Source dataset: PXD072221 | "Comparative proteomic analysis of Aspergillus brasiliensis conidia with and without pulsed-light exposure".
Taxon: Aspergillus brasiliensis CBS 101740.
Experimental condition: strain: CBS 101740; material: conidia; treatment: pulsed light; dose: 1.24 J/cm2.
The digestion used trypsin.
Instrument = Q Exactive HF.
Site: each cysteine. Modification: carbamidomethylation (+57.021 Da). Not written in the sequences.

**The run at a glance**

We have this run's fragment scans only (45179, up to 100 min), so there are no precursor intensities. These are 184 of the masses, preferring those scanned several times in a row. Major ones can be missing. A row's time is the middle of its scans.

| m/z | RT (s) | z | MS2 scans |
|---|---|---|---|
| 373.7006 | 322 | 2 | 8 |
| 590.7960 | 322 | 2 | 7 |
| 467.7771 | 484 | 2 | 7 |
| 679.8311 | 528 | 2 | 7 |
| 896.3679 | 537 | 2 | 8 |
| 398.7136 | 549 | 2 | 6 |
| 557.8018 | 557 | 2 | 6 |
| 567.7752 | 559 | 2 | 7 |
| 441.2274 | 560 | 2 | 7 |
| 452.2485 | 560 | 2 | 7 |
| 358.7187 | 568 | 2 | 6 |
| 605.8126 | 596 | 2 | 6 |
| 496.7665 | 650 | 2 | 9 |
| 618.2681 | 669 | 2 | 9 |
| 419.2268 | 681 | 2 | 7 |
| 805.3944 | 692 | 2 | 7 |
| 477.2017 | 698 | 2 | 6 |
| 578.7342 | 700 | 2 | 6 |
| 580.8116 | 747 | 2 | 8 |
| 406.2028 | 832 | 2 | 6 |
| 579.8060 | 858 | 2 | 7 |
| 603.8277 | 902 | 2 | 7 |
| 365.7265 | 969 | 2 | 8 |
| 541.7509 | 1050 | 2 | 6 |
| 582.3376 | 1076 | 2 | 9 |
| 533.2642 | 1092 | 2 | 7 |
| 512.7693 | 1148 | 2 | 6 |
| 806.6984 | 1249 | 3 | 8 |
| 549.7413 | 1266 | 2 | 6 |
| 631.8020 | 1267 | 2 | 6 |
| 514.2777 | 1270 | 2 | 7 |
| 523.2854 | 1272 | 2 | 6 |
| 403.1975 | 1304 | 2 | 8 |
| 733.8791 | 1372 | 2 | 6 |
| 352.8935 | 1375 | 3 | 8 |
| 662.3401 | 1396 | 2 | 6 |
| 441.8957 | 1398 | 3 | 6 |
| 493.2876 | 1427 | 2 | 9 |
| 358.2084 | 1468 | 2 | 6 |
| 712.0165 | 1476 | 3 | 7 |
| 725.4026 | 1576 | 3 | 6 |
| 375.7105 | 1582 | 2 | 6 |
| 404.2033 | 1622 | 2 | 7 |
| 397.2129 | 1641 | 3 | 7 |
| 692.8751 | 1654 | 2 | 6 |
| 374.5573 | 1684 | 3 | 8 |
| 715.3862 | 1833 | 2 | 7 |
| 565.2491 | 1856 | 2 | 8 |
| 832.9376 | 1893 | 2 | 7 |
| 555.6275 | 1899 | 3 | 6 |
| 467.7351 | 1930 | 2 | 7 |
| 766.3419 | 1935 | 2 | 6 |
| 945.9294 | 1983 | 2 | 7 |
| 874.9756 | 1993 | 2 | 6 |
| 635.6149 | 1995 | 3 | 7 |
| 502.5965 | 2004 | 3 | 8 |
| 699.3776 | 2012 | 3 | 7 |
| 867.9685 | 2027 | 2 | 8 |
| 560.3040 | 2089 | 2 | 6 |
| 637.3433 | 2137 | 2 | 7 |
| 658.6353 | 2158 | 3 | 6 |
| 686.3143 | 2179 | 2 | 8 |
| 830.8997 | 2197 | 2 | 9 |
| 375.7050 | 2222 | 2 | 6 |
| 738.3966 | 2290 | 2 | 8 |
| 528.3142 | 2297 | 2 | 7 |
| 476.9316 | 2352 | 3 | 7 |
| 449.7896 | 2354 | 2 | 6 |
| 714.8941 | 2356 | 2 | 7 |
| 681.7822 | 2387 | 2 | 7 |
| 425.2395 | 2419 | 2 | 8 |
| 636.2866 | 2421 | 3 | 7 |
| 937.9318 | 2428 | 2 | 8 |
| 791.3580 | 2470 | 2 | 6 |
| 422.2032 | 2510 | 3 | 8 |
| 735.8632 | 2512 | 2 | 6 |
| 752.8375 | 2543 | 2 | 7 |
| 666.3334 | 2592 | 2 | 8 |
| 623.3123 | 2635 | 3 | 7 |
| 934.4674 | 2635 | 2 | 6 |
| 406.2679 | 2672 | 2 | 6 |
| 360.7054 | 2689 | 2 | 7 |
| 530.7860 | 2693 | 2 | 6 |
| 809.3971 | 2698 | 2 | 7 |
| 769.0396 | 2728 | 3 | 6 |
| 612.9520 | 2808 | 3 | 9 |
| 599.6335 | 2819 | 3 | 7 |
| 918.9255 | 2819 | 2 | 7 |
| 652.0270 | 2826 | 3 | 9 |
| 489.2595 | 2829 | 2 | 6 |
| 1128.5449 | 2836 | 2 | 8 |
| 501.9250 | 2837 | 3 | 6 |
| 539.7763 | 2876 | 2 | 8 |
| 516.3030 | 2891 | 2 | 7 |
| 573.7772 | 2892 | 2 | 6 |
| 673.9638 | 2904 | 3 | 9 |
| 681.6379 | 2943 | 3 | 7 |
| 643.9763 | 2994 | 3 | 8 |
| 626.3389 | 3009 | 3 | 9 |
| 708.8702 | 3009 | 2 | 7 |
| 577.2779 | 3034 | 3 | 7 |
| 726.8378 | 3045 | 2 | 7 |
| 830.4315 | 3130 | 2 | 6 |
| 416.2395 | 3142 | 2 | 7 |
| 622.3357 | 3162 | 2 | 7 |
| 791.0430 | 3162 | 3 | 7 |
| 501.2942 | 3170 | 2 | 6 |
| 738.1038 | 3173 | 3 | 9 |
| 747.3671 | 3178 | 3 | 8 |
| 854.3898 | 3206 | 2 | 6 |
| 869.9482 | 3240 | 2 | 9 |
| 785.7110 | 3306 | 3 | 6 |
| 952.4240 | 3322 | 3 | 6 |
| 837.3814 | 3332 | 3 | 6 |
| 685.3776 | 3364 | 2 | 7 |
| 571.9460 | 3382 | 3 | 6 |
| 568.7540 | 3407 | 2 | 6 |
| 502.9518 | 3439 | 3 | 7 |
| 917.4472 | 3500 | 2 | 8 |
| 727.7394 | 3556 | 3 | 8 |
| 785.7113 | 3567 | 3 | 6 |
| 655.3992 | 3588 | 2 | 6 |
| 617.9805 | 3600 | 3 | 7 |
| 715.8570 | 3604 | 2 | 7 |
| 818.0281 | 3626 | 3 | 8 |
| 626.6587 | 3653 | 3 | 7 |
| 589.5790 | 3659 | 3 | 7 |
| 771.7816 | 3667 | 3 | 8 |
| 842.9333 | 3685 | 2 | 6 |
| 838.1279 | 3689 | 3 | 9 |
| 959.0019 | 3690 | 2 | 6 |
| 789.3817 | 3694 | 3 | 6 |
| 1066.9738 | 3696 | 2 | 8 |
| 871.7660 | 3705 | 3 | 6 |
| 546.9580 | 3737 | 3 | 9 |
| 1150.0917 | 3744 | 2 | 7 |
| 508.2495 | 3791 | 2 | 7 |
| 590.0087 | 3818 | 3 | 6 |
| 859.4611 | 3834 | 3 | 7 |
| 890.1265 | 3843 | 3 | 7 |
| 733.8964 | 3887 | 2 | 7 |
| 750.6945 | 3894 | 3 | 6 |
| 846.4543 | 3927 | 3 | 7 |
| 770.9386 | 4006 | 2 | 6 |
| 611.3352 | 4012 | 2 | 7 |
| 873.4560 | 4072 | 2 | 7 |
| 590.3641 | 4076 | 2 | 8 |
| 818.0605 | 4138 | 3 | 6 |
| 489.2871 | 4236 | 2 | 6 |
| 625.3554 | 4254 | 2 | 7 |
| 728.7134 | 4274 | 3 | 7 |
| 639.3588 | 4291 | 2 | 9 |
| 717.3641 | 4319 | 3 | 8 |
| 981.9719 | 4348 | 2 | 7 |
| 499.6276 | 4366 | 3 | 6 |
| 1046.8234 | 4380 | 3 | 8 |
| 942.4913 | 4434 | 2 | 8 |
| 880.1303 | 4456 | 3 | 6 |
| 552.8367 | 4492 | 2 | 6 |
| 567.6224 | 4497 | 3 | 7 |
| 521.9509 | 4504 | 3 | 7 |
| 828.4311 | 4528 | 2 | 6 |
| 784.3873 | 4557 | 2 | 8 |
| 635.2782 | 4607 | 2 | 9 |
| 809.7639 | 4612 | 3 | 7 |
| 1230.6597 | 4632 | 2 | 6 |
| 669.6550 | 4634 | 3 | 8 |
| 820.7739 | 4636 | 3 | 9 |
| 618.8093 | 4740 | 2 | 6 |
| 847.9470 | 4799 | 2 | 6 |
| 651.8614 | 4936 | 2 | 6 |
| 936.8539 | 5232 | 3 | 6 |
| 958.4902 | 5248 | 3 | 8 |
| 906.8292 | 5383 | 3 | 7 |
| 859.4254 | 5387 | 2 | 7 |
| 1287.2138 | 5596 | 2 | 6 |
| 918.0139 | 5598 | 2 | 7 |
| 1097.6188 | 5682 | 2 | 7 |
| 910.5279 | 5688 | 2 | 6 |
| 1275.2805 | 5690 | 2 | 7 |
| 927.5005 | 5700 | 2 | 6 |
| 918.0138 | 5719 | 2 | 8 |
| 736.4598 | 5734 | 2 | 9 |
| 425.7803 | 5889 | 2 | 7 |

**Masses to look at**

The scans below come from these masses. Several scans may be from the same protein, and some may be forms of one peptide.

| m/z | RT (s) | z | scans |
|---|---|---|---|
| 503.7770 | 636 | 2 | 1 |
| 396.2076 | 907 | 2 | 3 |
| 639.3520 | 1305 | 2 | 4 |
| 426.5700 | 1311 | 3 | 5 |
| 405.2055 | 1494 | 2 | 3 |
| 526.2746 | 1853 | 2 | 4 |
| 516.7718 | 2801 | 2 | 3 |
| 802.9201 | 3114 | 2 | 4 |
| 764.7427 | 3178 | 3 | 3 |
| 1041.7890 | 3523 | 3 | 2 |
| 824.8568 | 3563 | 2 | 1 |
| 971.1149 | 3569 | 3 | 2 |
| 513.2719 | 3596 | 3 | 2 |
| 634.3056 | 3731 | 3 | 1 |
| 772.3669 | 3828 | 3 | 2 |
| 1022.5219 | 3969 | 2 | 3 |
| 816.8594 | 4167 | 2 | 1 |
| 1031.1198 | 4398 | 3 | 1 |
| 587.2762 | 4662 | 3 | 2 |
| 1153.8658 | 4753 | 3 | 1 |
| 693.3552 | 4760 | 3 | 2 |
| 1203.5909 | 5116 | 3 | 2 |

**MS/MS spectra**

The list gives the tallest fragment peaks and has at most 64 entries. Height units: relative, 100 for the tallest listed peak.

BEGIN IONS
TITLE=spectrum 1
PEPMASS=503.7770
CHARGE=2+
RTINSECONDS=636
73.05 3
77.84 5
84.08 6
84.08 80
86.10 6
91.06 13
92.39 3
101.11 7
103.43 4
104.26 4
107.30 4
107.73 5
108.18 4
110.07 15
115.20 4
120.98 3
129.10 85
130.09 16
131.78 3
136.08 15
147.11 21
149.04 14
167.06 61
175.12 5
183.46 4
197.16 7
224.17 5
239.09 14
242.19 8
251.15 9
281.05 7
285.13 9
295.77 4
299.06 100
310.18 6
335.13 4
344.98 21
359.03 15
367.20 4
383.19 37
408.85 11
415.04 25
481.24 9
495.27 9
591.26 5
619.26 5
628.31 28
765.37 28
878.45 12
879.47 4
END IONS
Possible identities:
#1 KLHFNGYK (0.99)
From: Cholesterol oxidase (ASPBRDRAFT_204420, A0A1L9URA2)
Matched peaks:
129.10 y1-H2O
84.08 immonium K-NH3
383.19 y6^2
628.31 y5
765.37 y6
147.11 y1
130.09 y1-NH3
110.07 immonium H
136.08 immonium Y
878.45 y7
481.24 y4
495.27 precursor-NH3^2
242.19 b2
101.11 a1
86.10 immonium L/I
310.18 y2
224.17 b2-H2O
367.20 y3
335.13 int. NGY

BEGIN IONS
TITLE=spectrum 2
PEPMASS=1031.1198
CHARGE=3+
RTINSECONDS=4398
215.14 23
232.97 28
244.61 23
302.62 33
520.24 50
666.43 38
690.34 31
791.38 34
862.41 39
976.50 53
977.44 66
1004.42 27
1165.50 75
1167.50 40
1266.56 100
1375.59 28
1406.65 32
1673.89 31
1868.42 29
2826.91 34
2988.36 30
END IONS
Possible identities:
#1 FEDGPNSTGVYMQASQLTGMDATGINDGSK (0.90)
From: Cholesterol oxidase (ASPBRDRAFT_204420, A0A1L9URA2)
Matched peaks:
1266.56 y13
1165.50 y12
977.44 y10
520.24 y5
1167.50 b11
862.41 y9
791.38 y8
690.34 y7
1004.42 b10
215.14 int. LT

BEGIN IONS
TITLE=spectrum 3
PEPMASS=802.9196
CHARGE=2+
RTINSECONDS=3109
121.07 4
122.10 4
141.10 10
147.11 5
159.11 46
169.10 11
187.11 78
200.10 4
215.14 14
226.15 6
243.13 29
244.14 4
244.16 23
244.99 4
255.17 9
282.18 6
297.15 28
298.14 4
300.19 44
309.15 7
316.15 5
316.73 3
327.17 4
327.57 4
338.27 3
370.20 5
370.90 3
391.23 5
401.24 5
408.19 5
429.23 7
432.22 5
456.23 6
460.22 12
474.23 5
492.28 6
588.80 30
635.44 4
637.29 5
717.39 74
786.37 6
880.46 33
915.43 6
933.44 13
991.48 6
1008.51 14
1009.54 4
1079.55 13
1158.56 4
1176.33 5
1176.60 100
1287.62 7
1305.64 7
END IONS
Possible identities:
#1 SVLEPAQYPQTFPK (0.99)
From: Cholesterol oxidase (ASPBRDRAFT_204420, A0A1L9URA2)
Matched peaks:
1176.60 y10
187.11 b2
717.39 y6
159.11 a2
300.19 b3
880.46 y7
588.80 y10^2
243.13 int. LE
297.15 int. PAQ
244.16 y2
1008.51 y8
215.14 int. LE-CO
1079.55 y9
460.22 int. PAQY
169.10 b2-H2O
1305.64 y11
429.23 b4
309.15 int. PQT-H2O
492.28 y4
282.18 b3-H2O
226.15 y2-H2O
991.48 y8-NH3
391.23 y3
401.24 a4
474.23 int. PQTF
147.11 y1
432.22 y7-NH3^2
327.17 int. PQT
298.14 int. EPA
200.10 int. AQ

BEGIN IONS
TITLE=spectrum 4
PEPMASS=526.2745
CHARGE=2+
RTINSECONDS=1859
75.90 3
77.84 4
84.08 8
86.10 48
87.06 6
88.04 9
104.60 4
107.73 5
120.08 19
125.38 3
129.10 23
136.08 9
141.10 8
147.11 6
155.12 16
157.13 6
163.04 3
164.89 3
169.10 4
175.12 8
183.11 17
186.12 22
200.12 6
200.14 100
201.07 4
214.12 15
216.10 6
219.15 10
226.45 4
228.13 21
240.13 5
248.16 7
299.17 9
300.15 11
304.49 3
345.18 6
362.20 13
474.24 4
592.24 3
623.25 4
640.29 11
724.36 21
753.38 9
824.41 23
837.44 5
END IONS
Possible identities:
#1 NIAIDYNTK (0.99)
From: Cholesterol oxidase (ASPBRDRAFT_204420, A0A1L9URA2)
Matched peaks:
200.14 a2
86.10 immonium L/I
129.10 y1-H2O
824.41 y7
228.13 b2
362.20 y3
300.15 int. AID
640.29 y5
299.17 b3
753.38 y6
88.04 immonium D
136.08 immonium Y
84.08 immonium K-NH3
248.16 y2
87.06 a1
345.18 y3-NH3
216.10 int. NT
147.11 y1
623.25 y5-NH3

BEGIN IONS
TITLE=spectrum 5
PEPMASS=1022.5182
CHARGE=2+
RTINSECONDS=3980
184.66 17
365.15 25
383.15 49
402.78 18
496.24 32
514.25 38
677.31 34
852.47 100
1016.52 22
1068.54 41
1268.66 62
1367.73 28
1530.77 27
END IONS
Possible identities:
#1 [Gln->pyro-Glu]-QTSTLYVTVTDPSHTVVGR (0.90)
From: Cholesterol oxidase (ASPBRDRAFT_204420, A0A1L9URA2)
Matched peaks:
852.47 y8
1268.66 y12
383.15 b4-H2O
1068.54 y10
514.25 b5
677.31 b6
496.24 b5-H2O
1367.73 y13

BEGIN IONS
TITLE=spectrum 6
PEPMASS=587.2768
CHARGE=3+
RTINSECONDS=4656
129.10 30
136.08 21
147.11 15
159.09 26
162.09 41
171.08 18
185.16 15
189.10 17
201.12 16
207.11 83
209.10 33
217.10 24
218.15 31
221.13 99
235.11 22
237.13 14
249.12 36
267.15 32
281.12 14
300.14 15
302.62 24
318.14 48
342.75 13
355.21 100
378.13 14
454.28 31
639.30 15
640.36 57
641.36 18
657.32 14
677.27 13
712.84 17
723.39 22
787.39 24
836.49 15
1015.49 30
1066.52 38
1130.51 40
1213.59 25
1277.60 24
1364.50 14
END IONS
Possible identities:
#1 FSTFFDDLM[Oxidation]WVHAK (0.99)
From: Cholesterol oxidase (ASPBRDRAFT_204420, A0A1L9URA2)
Matched peaks:
355.21 y3
221.13 int. TF-CO
207.11 a2
640.36 y5
318.14 b3-H2O
1130.51 y9
1066.52 y9-CH4SO
249.12 int. TF
209.10 int. HA
218.15 y2
454.28 y4
129.10 y1-H2O
1015.49 y8
159.09 immonium W
1213.59 y10-CH4SO
217.10 b2-H2O
1277.60 y10
787.39 y6
235.11 b2
723.39 y6-CH4SO
712.84 y11^2
201.12 y2-NH3
639.30 y10^2
147.11 y1
237.13 int. VH
378.13 int. FDD

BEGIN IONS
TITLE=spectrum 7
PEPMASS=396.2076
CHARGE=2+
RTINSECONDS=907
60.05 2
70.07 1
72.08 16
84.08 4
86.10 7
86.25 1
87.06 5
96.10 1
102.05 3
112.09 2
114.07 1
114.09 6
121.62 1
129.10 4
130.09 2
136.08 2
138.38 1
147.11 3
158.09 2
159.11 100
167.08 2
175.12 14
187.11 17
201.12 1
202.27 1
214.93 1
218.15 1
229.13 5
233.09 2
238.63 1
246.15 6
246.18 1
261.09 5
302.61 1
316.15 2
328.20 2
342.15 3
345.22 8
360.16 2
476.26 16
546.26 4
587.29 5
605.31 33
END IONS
Possible identities:
#1 SVEMVAR (0.99)
From: Cholesterol oxidase (ASPBRDRAFT_204420, A0A1L9URA2)
Matched peaks:
159.11 a2
605.31 y5
187.11 b2
476.26 y4
72.08 immonium V
175.12 y1
345.22 y3
246.15 y2
229.13 y2-NH3
261.09 int. EM
587.29 y5-H2O
546.26 b5
342.15 int. VEM-H2O
102.05 immonium E
233.09 int. EM-CO
360.16 int. VEM
60.05 a1
316.15 b3
328.20 y3-NH3
158.09 y1-NH3
112.09 immonium R-NH3
238.63 y4^2

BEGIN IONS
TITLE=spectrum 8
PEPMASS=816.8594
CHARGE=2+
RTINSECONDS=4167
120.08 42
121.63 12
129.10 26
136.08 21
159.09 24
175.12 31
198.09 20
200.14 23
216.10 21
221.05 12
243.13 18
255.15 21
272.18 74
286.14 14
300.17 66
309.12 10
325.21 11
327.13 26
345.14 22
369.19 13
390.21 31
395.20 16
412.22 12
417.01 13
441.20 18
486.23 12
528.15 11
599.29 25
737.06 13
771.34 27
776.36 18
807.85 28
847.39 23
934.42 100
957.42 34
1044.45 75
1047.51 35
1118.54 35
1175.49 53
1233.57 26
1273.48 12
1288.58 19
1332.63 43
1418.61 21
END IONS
Possible identities:
#1 QSELMSWGDNFYR (0.99)
From: Cholesterol oxidase (ASPBRDRAFT_204420, A0A1L9URA2)
Matched peaks:
1044.45 y8
1175.49 y9
120.08 immonium F
957.42 y7
175.12 y1
807.85 precursor-H2O^2
771.34 y6
327.13 b3-H2O
599.29 y4
159.09 immonium W
345.14 b3
136.08 immonium Y
216.10 b2
198.09 b2-H2O
1288.58 y10
243.13 int. EL
441.20 b4-NH3

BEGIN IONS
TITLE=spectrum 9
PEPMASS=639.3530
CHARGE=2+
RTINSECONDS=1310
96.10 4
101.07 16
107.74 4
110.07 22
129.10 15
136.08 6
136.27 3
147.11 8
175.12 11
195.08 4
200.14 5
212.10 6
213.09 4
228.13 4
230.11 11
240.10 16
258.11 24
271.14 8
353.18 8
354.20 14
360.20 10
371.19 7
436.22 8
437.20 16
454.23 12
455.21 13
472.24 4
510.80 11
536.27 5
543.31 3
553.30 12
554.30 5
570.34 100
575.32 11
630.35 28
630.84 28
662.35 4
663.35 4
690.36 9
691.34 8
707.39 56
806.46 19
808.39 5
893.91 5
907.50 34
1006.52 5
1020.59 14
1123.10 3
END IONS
Possible identities:
#1 QEITVHPIGGAR (0.99)
From: Cholesterol oxidase (ASPBRDRAFT_204420, A0A1L9URA2)
Matched peaks:
570.34 y6
707.39 y7
907.50 y9
630.84 precursor-NH3^2
630.35 precursor-H2O^2
258.11 b2
110.07 immonium H
806.46 y8
240.10 b2-H2O
101.07 a1
354.20 y7^2
1020.59 y10
455.21 b4-NH3
553.30 b5-H2O
454.23 b4-H2O
230.11 a2
175.12 y1
575.32 y11^2
510.80 y10^2
360.20 y4
690.36 b6-H2O
691.34 b6-NH3
353.18 b3-H2O
371.19 b3
472.24 b4
228.13 int. IGG

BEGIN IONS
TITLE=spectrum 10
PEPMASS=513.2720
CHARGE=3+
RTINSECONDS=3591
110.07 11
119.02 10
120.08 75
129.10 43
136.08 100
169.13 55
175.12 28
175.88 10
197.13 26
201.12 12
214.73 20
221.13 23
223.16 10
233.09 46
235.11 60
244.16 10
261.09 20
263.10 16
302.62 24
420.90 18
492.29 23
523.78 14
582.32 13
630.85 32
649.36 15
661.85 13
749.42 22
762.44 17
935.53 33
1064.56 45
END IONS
Possible identities:
#1 YNPVESVEKFVAR (0.99)
From: Cholesterol oxidase (ASPBRDRAFT_204420, A0A1L9URA2)
Matched peaks:
136.08 immonium Y
120.08 immonium F
169.13 int. PV-CO
1064.56 y9
935.53 y8
630.85 y11^2
175.12 y1
197.13 int. PV
492.29 y4
749.42 y6
261.09 b2-NH3
420.90 y11^3
523.78 y9-H2O^2
582.32 y10^2

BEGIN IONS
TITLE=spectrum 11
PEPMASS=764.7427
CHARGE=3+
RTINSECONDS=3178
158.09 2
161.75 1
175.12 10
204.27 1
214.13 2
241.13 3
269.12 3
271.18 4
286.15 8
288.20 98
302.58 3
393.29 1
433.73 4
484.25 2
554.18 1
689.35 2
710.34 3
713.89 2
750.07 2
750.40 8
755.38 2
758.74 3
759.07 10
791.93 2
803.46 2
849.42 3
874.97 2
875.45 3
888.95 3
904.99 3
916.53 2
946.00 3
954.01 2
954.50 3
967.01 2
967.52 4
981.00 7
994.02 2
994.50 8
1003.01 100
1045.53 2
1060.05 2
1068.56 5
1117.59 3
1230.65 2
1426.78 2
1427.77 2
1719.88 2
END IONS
Possible identities:
#1 REPTPERPVGPCITSVLDLR (0.99)
From: Cholesterol oxidase (ASPBRDRAFT_204420, A0A1L9URA2)
Matched peaks:
1003.01 b18^2
288.20 y2
759.07 precursor-NH3^3
175.12 y1
286.15 b2
994.50 b18-NH3^2
1068.56 y19^2
433.73 b7^2
271.18 y2-NH3
758.74 precursor-H2O^3
269.12 b2-NH3
888.95 b16^2
904.99 y16^2
849.42 b7-NH3
710.34 b6
803.46 y7
1230.65 y11
158.09 y1-NH3
1060.05 y19-NH3^2
791.93 y14^2
713.89 y13^2
484.25 b4

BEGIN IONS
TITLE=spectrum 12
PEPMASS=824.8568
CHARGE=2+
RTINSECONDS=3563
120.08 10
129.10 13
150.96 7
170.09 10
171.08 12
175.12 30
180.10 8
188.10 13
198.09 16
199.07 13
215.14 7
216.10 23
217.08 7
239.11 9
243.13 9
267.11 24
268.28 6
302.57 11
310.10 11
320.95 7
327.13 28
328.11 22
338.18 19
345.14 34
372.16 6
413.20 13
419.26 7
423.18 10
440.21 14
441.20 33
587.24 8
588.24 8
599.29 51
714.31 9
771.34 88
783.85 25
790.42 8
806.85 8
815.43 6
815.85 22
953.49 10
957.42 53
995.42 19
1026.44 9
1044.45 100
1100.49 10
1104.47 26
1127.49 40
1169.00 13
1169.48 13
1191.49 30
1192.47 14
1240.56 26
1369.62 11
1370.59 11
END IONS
Compared with scan 8, this peptide measures about 15.99 Da heavier. Recurring here: scan 8's b2, b3, y1, y4, y6, y7 and y8. Moved by the same mass: scan 8's y9 to 1191.49.
Possible identities:
#1 QSELM[Oxidation]SWGDNFYR (0.99)
From: Cholesterol oxidase (ASPBRDRAFT_204420, A0A1L9URA2)
Matched peaks:
1044.45 y8
771.34 y6
957.42 y7
599.29 y4
1127.49 y9-CH4SO
345.14 b3
441.20 b4-NH3
1191.49 y9
175.12 y1
327.13 b3-H2O
216.10 b2
815.85 precursor-H2O^2
328.11 b3-NH3
338.18 y2
198.09 b2-H2O
440.21 b4-H2O
199.07 b2-NH3
188.10 a2
1369.62 y11-CH4SO
120.08 immonium F
1026.44 y8-H2O
243.13 int. EL
588.24 b5-NH3
215.14 int. EL-CO
217.08 int. SE

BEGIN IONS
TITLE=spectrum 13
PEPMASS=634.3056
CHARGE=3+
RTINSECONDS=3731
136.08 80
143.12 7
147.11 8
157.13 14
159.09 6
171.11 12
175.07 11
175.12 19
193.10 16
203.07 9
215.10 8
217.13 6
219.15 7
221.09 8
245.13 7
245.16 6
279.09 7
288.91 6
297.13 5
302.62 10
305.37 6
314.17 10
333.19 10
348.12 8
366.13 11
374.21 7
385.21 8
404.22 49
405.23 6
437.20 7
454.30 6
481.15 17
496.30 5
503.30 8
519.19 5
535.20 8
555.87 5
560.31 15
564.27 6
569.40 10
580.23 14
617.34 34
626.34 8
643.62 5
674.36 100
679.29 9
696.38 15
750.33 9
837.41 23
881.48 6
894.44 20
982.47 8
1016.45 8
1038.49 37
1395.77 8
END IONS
Possible identities:
#1 DSYDVVAIGSGYGGGVAASR (0.99)
From: Cholesterol oxidase (ASPBRDRAFT_204420, A0A1L9URA2)
Matched peaks:
674.36 y8
136.08 immonium Y
404.22 y4
1038.49 y12
617.34 y7
837.41 y9
894.44 y10
175.12 y1
481.15 b4
193.10 int. GY-CO
560.31 y6
580.23 b5
171.11 int. VA
175.07 a2
366.13 b3
333.19 y3
314.17 int. DVV
203.07 b2
750.33 b7
679.29 b6
221.09 int. GY
215.10 int. DV
503.30 y5
348.12 b3-H2O
279.09 int. YD
245.13 y2-NH3
143.12 int. VA-CO

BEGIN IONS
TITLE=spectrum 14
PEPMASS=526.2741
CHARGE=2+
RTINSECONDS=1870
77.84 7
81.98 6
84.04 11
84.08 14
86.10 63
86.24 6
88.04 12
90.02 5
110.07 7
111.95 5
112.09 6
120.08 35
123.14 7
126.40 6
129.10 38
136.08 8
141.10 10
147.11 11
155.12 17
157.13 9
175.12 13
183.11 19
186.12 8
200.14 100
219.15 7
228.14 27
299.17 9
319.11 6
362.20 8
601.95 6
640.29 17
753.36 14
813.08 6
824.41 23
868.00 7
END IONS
The same precursor as scan 4 and at about the same time. Recurring here: scan 4's b2, b3, y1, y3, y5, y6 and y7.
Possible identities:
#1 NIAIDYNTK (0.99)
From: Cholesterol oxidase (ASPBRDRAFT_204420, A0A1L9URA2)
Matched peaks:
200.14 a2
86.10 immonium L/I
129.10 y1-H2O
228.14 b2
824.41 y7
640.29 y5
753.36 y6
84.08 immonium K-NH3
88.04 immonium D
147.11 y1
299.17 b3
362.20 y3
136.08 immonium Y

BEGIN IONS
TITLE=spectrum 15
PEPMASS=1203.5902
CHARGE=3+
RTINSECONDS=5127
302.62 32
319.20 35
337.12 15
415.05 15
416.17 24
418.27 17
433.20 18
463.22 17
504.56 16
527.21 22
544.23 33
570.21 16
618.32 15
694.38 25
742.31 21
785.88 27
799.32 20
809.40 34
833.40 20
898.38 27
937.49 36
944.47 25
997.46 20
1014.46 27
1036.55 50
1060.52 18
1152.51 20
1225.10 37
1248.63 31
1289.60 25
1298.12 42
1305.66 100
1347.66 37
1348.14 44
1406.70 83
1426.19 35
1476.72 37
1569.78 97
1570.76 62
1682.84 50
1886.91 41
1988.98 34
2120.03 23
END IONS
Possible identities:
#1 ATENQNTGVVFSEIMTGFIYTGPDVKDFEVATK (0.90)
From: Cholesterol oxidase (ASPBRDRAFT_204420, A0A1L9URA2)
Matched peaks:
1305.66 y12
1569.78 y14
1406.70 y13
1036.55 y9
1682.84 y15
1298.12 y23^2
1886.91 y17
1347.66 y24^2
937.49 y8
319.20 y3
809.40 y7
544.23 b5
1248.63 y11
898.38 b9-NH3
1014.46 b10
1289.60 y23-NH3^2
694.38 y6
416.17 b4
527.21 b5-NH3
742.31 b7-NH3
799.32 b8-NH3
997.46 b10-NH3
833.40 y15-NH3^2
418.27 y4

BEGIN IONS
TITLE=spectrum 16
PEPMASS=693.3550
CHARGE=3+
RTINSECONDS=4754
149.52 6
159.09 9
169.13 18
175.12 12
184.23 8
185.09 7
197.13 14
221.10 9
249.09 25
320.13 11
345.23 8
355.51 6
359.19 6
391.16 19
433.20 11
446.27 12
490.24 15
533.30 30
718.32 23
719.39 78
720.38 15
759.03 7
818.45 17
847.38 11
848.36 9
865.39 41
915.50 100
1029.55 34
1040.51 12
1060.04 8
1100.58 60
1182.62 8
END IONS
Possible identities:
#1 M[Oxidation]TAAVGGNFIANPVWSTLGR (0.99)
From: Cholesterol oxidase (ASPBRDRAFT_204420, A0A1L9URA2)
Matched peaks:
915.50 y8
719.39 y6
1100.58 y10
865.39 b9
1029.55 y9
533.30 y5
249.09 b2
718.32 b8
391.16 b4
169.13 int. PV-CO
818.45 y7
490.24 b5
197.13 int. PV
446.27 y4
175.12 y1
847.38 b9-H2O
320.13 b3
159.09 immonium W
221.10 a2
848.36 b9-NH3
345.23 y3
185.09 b2-CH4SO
359.19 int. STLG

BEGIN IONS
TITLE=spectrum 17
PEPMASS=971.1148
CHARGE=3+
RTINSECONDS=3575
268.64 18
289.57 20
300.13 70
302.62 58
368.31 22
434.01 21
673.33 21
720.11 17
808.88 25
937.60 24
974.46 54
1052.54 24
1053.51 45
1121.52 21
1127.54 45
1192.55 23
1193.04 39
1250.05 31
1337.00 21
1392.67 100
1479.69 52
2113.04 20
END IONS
Possible identities:
#1 NGQLDMFGTPAYHSPQDTETAQLAYR (0.90)
From: Cholesterol oxidase (ASPBRDRAFT_204420, A0A1L9URA2)
Matched peaks:
1392.67 y12
300.13 b3
974.46 y17^2
1479.69 y13
1053.51 y19^2
1250.05 y22^2
808.88 y14^2
1052.54 y9
1192.55 y21^2

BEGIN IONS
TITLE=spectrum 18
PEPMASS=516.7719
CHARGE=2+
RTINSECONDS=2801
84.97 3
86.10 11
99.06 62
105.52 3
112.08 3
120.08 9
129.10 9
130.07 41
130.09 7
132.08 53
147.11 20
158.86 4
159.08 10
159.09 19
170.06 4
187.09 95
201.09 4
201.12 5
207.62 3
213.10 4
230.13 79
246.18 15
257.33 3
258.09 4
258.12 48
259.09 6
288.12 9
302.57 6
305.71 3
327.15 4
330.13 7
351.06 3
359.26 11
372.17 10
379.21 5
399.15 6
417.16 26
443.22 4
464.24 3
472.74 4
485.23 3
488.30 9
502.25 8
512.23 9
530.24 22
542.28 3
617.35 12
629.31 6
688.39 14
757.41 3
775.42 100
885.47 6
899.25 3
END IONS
Possible identities:
#1 AWSAEELVK (0.99)
From: Cholesterol oxidase (ASPBRDRAFT_204420, A0A1L9URA2)
Matched peaks:
775.42 y7
230.13 a2
258.12 b2
417.16 int. SAEE
147.11 y1
159.09 immonium W
246.18 y2
688.39 y6
617.35 y5
359.26 y3
86.10 immonium L/I
372.17 int. EEL
159.08 int. SA
129.10 y1-H2O
488.30 y4
288.12 int. SAE
330.13 int. AEE
130.09 y1-NH3
379.21 y7-H2O^2
472.74 y8-NH3^2
201.09 int. AE
443.22 int. AEEL
327.15 b3-H2O
757.41 y7-H2O

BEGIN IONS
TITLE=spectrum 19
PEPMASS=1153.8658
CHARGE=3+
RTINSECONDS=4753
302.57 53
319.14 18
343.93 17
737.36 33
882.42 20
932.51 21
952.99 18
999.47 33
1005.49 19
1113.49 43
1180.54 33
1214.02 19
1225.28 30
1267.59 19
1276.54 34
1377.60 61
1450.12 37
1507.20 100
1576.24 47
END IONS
Possible identities:
#1 GNFQLFNYDSRQPDTANLTYNFDMVSTSGR isolated at M+1 (0.90)
From: Cholesterol oxidase (ASPBRDRAFT_204420, A0A1L9URA2)
Matched peaks:
1377.60 y12
1113.49 y10
1450.12 y25^2
1276.54 y11
737.36 y7
1180.54 y21^2
999.47 y9
319.14 b3

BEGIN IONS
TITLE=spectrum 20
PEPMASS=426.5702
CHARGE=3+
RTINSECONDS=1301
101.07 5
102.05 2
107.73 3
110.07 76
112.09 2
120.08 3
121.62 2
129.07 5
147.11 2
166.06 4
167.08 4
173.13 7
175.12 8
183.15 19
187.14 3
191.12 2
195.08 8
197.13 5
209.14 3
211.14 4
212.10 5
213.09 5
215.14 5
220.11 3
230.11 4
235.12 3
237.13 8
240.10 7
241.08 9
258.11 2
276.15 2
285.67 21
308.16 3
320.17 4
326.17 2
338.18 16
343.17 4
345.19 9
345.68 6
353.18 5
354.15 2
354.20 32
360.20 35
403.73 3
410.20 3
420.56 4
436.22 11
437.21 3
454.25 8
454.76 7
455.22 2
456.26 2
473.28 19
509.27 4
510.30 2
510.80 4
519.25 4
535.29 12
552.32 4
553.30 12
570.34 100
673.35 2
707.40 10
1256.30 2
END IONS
The same neutral mass as scan 9, in a different charge state and at about the same time. Recurring here: scan 9's b2, y1, y4, y6, y7, y7^2 and y10^2.
Possible identities:
#1 QEITVHPIGGAR (0.99)
From: Cholesterol oxidase (ASPBRDRAFT_204420, A0A1L9URA2)
Matched peaks:
570.34 y6
110.07 immonium H
360.20 y4
354.20 y7^2
285.67 y6^2
183.15 int. PI-CO
473.28 y5
338.18 int. TVH
553.30 b5-H2O
707.40 y7
241.08 b2-NH3
237.13 int. VH
175.12 y1
240.10 b2-H2O
345.68 b6-H2O^2
101.07 a1
197.13 int. IT-H2O
353.18 b3-H2O
129.07 int. GA
215.14 int. IT
230.11 a2
320.17 int. TVH-H2O
211.14 int. PI
420.56 precursor-H2O^3
343.17 y4-NH3
510.80 y10^2
235.12 int. HP
187.14 int. IT-CO
403.73 y8^2
209.14 int. VH-CO
102.05 immonium E
258.11 b2
112.09 immonium R-NH3
456.26 y5-NH3

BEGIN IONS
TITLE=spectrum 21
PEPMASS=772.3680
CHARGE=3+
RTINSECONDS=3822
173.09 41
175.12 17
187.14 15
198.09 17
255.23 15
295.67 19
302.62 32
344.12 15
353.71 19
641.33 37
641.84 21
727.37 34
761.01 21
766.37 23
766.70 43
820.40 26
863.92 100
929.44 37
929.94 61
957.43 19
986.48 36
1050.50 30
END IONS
Possible identities:
#1 QSELMSWGDNFYRVPQTTR (0.90)
From: Cholesterol oxidase (ASPBRDRAFT_204420, A0A1L9URA2)
Matched peaks:
863.92 y14^2
929.94 y15^2+i
766.70 precursor-NH3^3
641.33 y10^2
929.44 y15^2
727.37 y12^2
1050.50 y17^2
820.40 y13^2
766.37 precursor-H2O^3
198.09 b2-H2O
175.12 y1

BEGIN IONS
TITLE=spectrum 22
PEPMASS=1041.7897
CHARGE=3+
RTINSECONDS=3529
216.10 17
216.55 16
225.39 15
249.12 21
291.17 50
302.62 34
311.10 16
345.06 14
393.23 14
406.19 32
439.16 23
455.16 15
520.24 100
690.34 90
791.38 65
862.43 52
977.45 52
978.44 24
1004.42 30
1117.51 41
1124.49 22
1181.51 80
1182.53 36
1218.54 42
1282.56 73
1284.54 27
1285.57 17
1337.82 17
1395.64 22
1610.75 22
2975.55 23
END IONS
Relative to scan 2, this peptide measures about 32.01 Da heavier. Shared peaks include that scan's b10, y5, y7, y8, y9 and y10.
Possible identities:
#1 FEDGPNSTGVYM[Oxidation]QASQLTGM[Oxidation]DATGINDGSK (0.90)
From: Cholesterol oxidase (ASPBRDRAFT_204420, A0A1L9URA2)
Matched peaks:
520.24 y5
690.34 y7
1181.51 y12
1282.56 y13
791.38 y8
977.45 y10
862.43 y9
291.17 y3
1117.51 y12-CH4SO
406.19 y4
1004.42 b10
439.16 int. YM[Oxidation]Q
1395.64 y14
1610.75 y16
1124.49 y11
249.12 a2
216.10 int. SQ

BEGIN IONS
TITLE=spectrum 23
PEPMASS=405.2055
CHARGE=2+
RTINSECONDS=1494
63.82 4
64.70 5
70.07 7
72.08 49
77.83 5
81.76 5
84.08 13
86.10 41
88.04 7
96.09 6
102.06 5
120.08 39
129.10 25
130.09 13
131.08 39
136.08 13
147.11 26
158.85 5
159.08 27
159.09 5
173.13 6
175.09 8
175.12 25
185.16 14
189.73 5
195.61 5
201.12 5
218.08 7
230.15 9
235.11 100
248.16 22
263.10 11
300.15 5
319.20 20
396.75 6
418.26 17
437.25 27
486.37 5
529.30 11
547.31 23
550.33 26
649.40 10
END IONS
Possible identities:
#1 DFEVATK (0.99)
From: Cholesterol oxidase (ASPBRDRAFT_204420, A0A1L9URA2)
Matched peaks:
235.11 a2
72.08 immonium V
120.08 immonium F
147.11 y1
129.10 y1-H2O
547.31 y5
248.16 y2
319.20 y3
418.26 y4
130.09 y1-NH3
84.08 immonium K-NH3
529.30 y5-H2O
263.10 b2
230.15 y2-H2O
88.04 a1
102.06 immonium E
300.15 int. EVA
201.12 y4-NH3^2

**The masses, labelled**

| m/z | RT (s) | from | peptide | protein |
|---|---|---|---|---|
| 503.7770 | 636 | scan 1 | KLHFNGYK | Cholesterol oxidase (A0A1L9URA2) |
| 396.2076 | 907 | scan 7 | SVEMVAR | Cholesterol oxidase (A0A1L9URA2) |
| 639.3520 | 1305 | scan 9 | QEITVHPIGGAR | Cholesterol oxidase (A0A1L9URA2) |
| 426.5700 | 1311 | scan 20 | QEITVHPIGGAR | Cholesterol oxidase (A0A1L9URA2) |
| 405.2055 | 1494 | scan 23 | DFEVATK | Cholesterol oxidase (A0A1L9URA2) |
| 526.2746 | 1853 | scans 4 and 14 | NIAIDYNTK | Cholesterol oxidase (A0A1L9URA2) |
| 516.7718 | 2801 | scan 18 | AWSAEELVK | Cholesterol oxidase (A0A1L9URA2) |
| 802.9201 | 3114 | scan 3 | SVLEPAQYPQTFPK | Cholesterol oxidase (A0A1L9URA2) |
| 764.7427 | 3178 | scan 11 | REPTPERPVGPCITSVLDLR | Cholesterol oxidase (A0A1L9URA2) |
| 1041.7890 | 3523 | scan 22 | FEDGPNSTGVYM[Oxidation]QASQLTGM[Oxidation]DATGINDGSK | Cholesterol oxidase (A0A1L9URA2) |
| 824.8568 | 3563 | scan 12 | QSELM[Oxidation]SWGDNFYR | Cholesterol oxidase (A0A1L9URA2) |
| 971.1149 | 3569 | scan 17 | NGQLDMFGTPAYHSPQDTETAQLAYR | Cholesterol oxidase (A0A1L9URA2) |
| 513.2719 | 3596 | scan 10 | YNPVESVEKFVAR | Cholesterol oxidase (A0A1L9URA2) |
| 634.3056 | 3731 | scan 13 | DSYDVVAIGSGYGGGVAASR | Cholesterol oxidase (A0A1L9URA2) |
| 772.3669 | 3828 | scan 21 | QSELMSWGDNFYRVPQTTR | Cholesterol oxidase (A0A1L9URA2) |
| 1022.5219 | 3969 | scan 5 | [Gln->pyro-Glu]-QTSTLYVTVTDPSHTVVGR | Cholesterol oxidase (A0A1L9URA2) |
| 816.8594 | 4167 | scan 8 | QSELMSWGDNFYR | Cholesterol oxidase (A0A1L9URA2) |
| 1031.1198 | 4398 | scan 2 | FEDGPNSTGVYMQASQLTGMDATGINDGSK | Cholesterol oxidase (A0A1L9URA2) |
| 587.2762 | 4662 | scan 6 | FSTFFDDLM[Oxidation]WVHAK | Cholesterol oxidase (A0A1L9URA2) |
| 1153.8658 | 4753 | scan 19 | GNFQLFNYDSRQPDTANLTYNFDMVSTSGR isolated at M+1 | Cholesterol oxidase (A0A1L9URA2) |
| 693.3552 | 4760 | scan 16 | M[Oxidation]TAAVGGNFIANPVWSTLGR | Cholesterol oxidase (A0A1L9URA2) |
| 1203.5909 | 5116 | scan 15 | ATENQNTGVVFSEIMTGFIYTGPDVKDFEVATK | Cholesterol oxidase (A0A1L9URA2) |

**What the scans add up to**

- Scans 1, 2, 3, 4, 5, 6, 7, 8, 9, 10, 11, 12, 13, 14, 15, 16, 17, 18, 19, 20, 21, 22 and 23: 19 peptides of Cholesterol oxidase (ASPBRDRAFT_204420, A0A1L9URA2). These scans cover residues 115-134, 254-267, 277-325, 375-388, 445-464, 503-515, 577-608, 665-671, 674-708, 712-744, 761-769, 795-832 and 848-866 of its 1305 residues.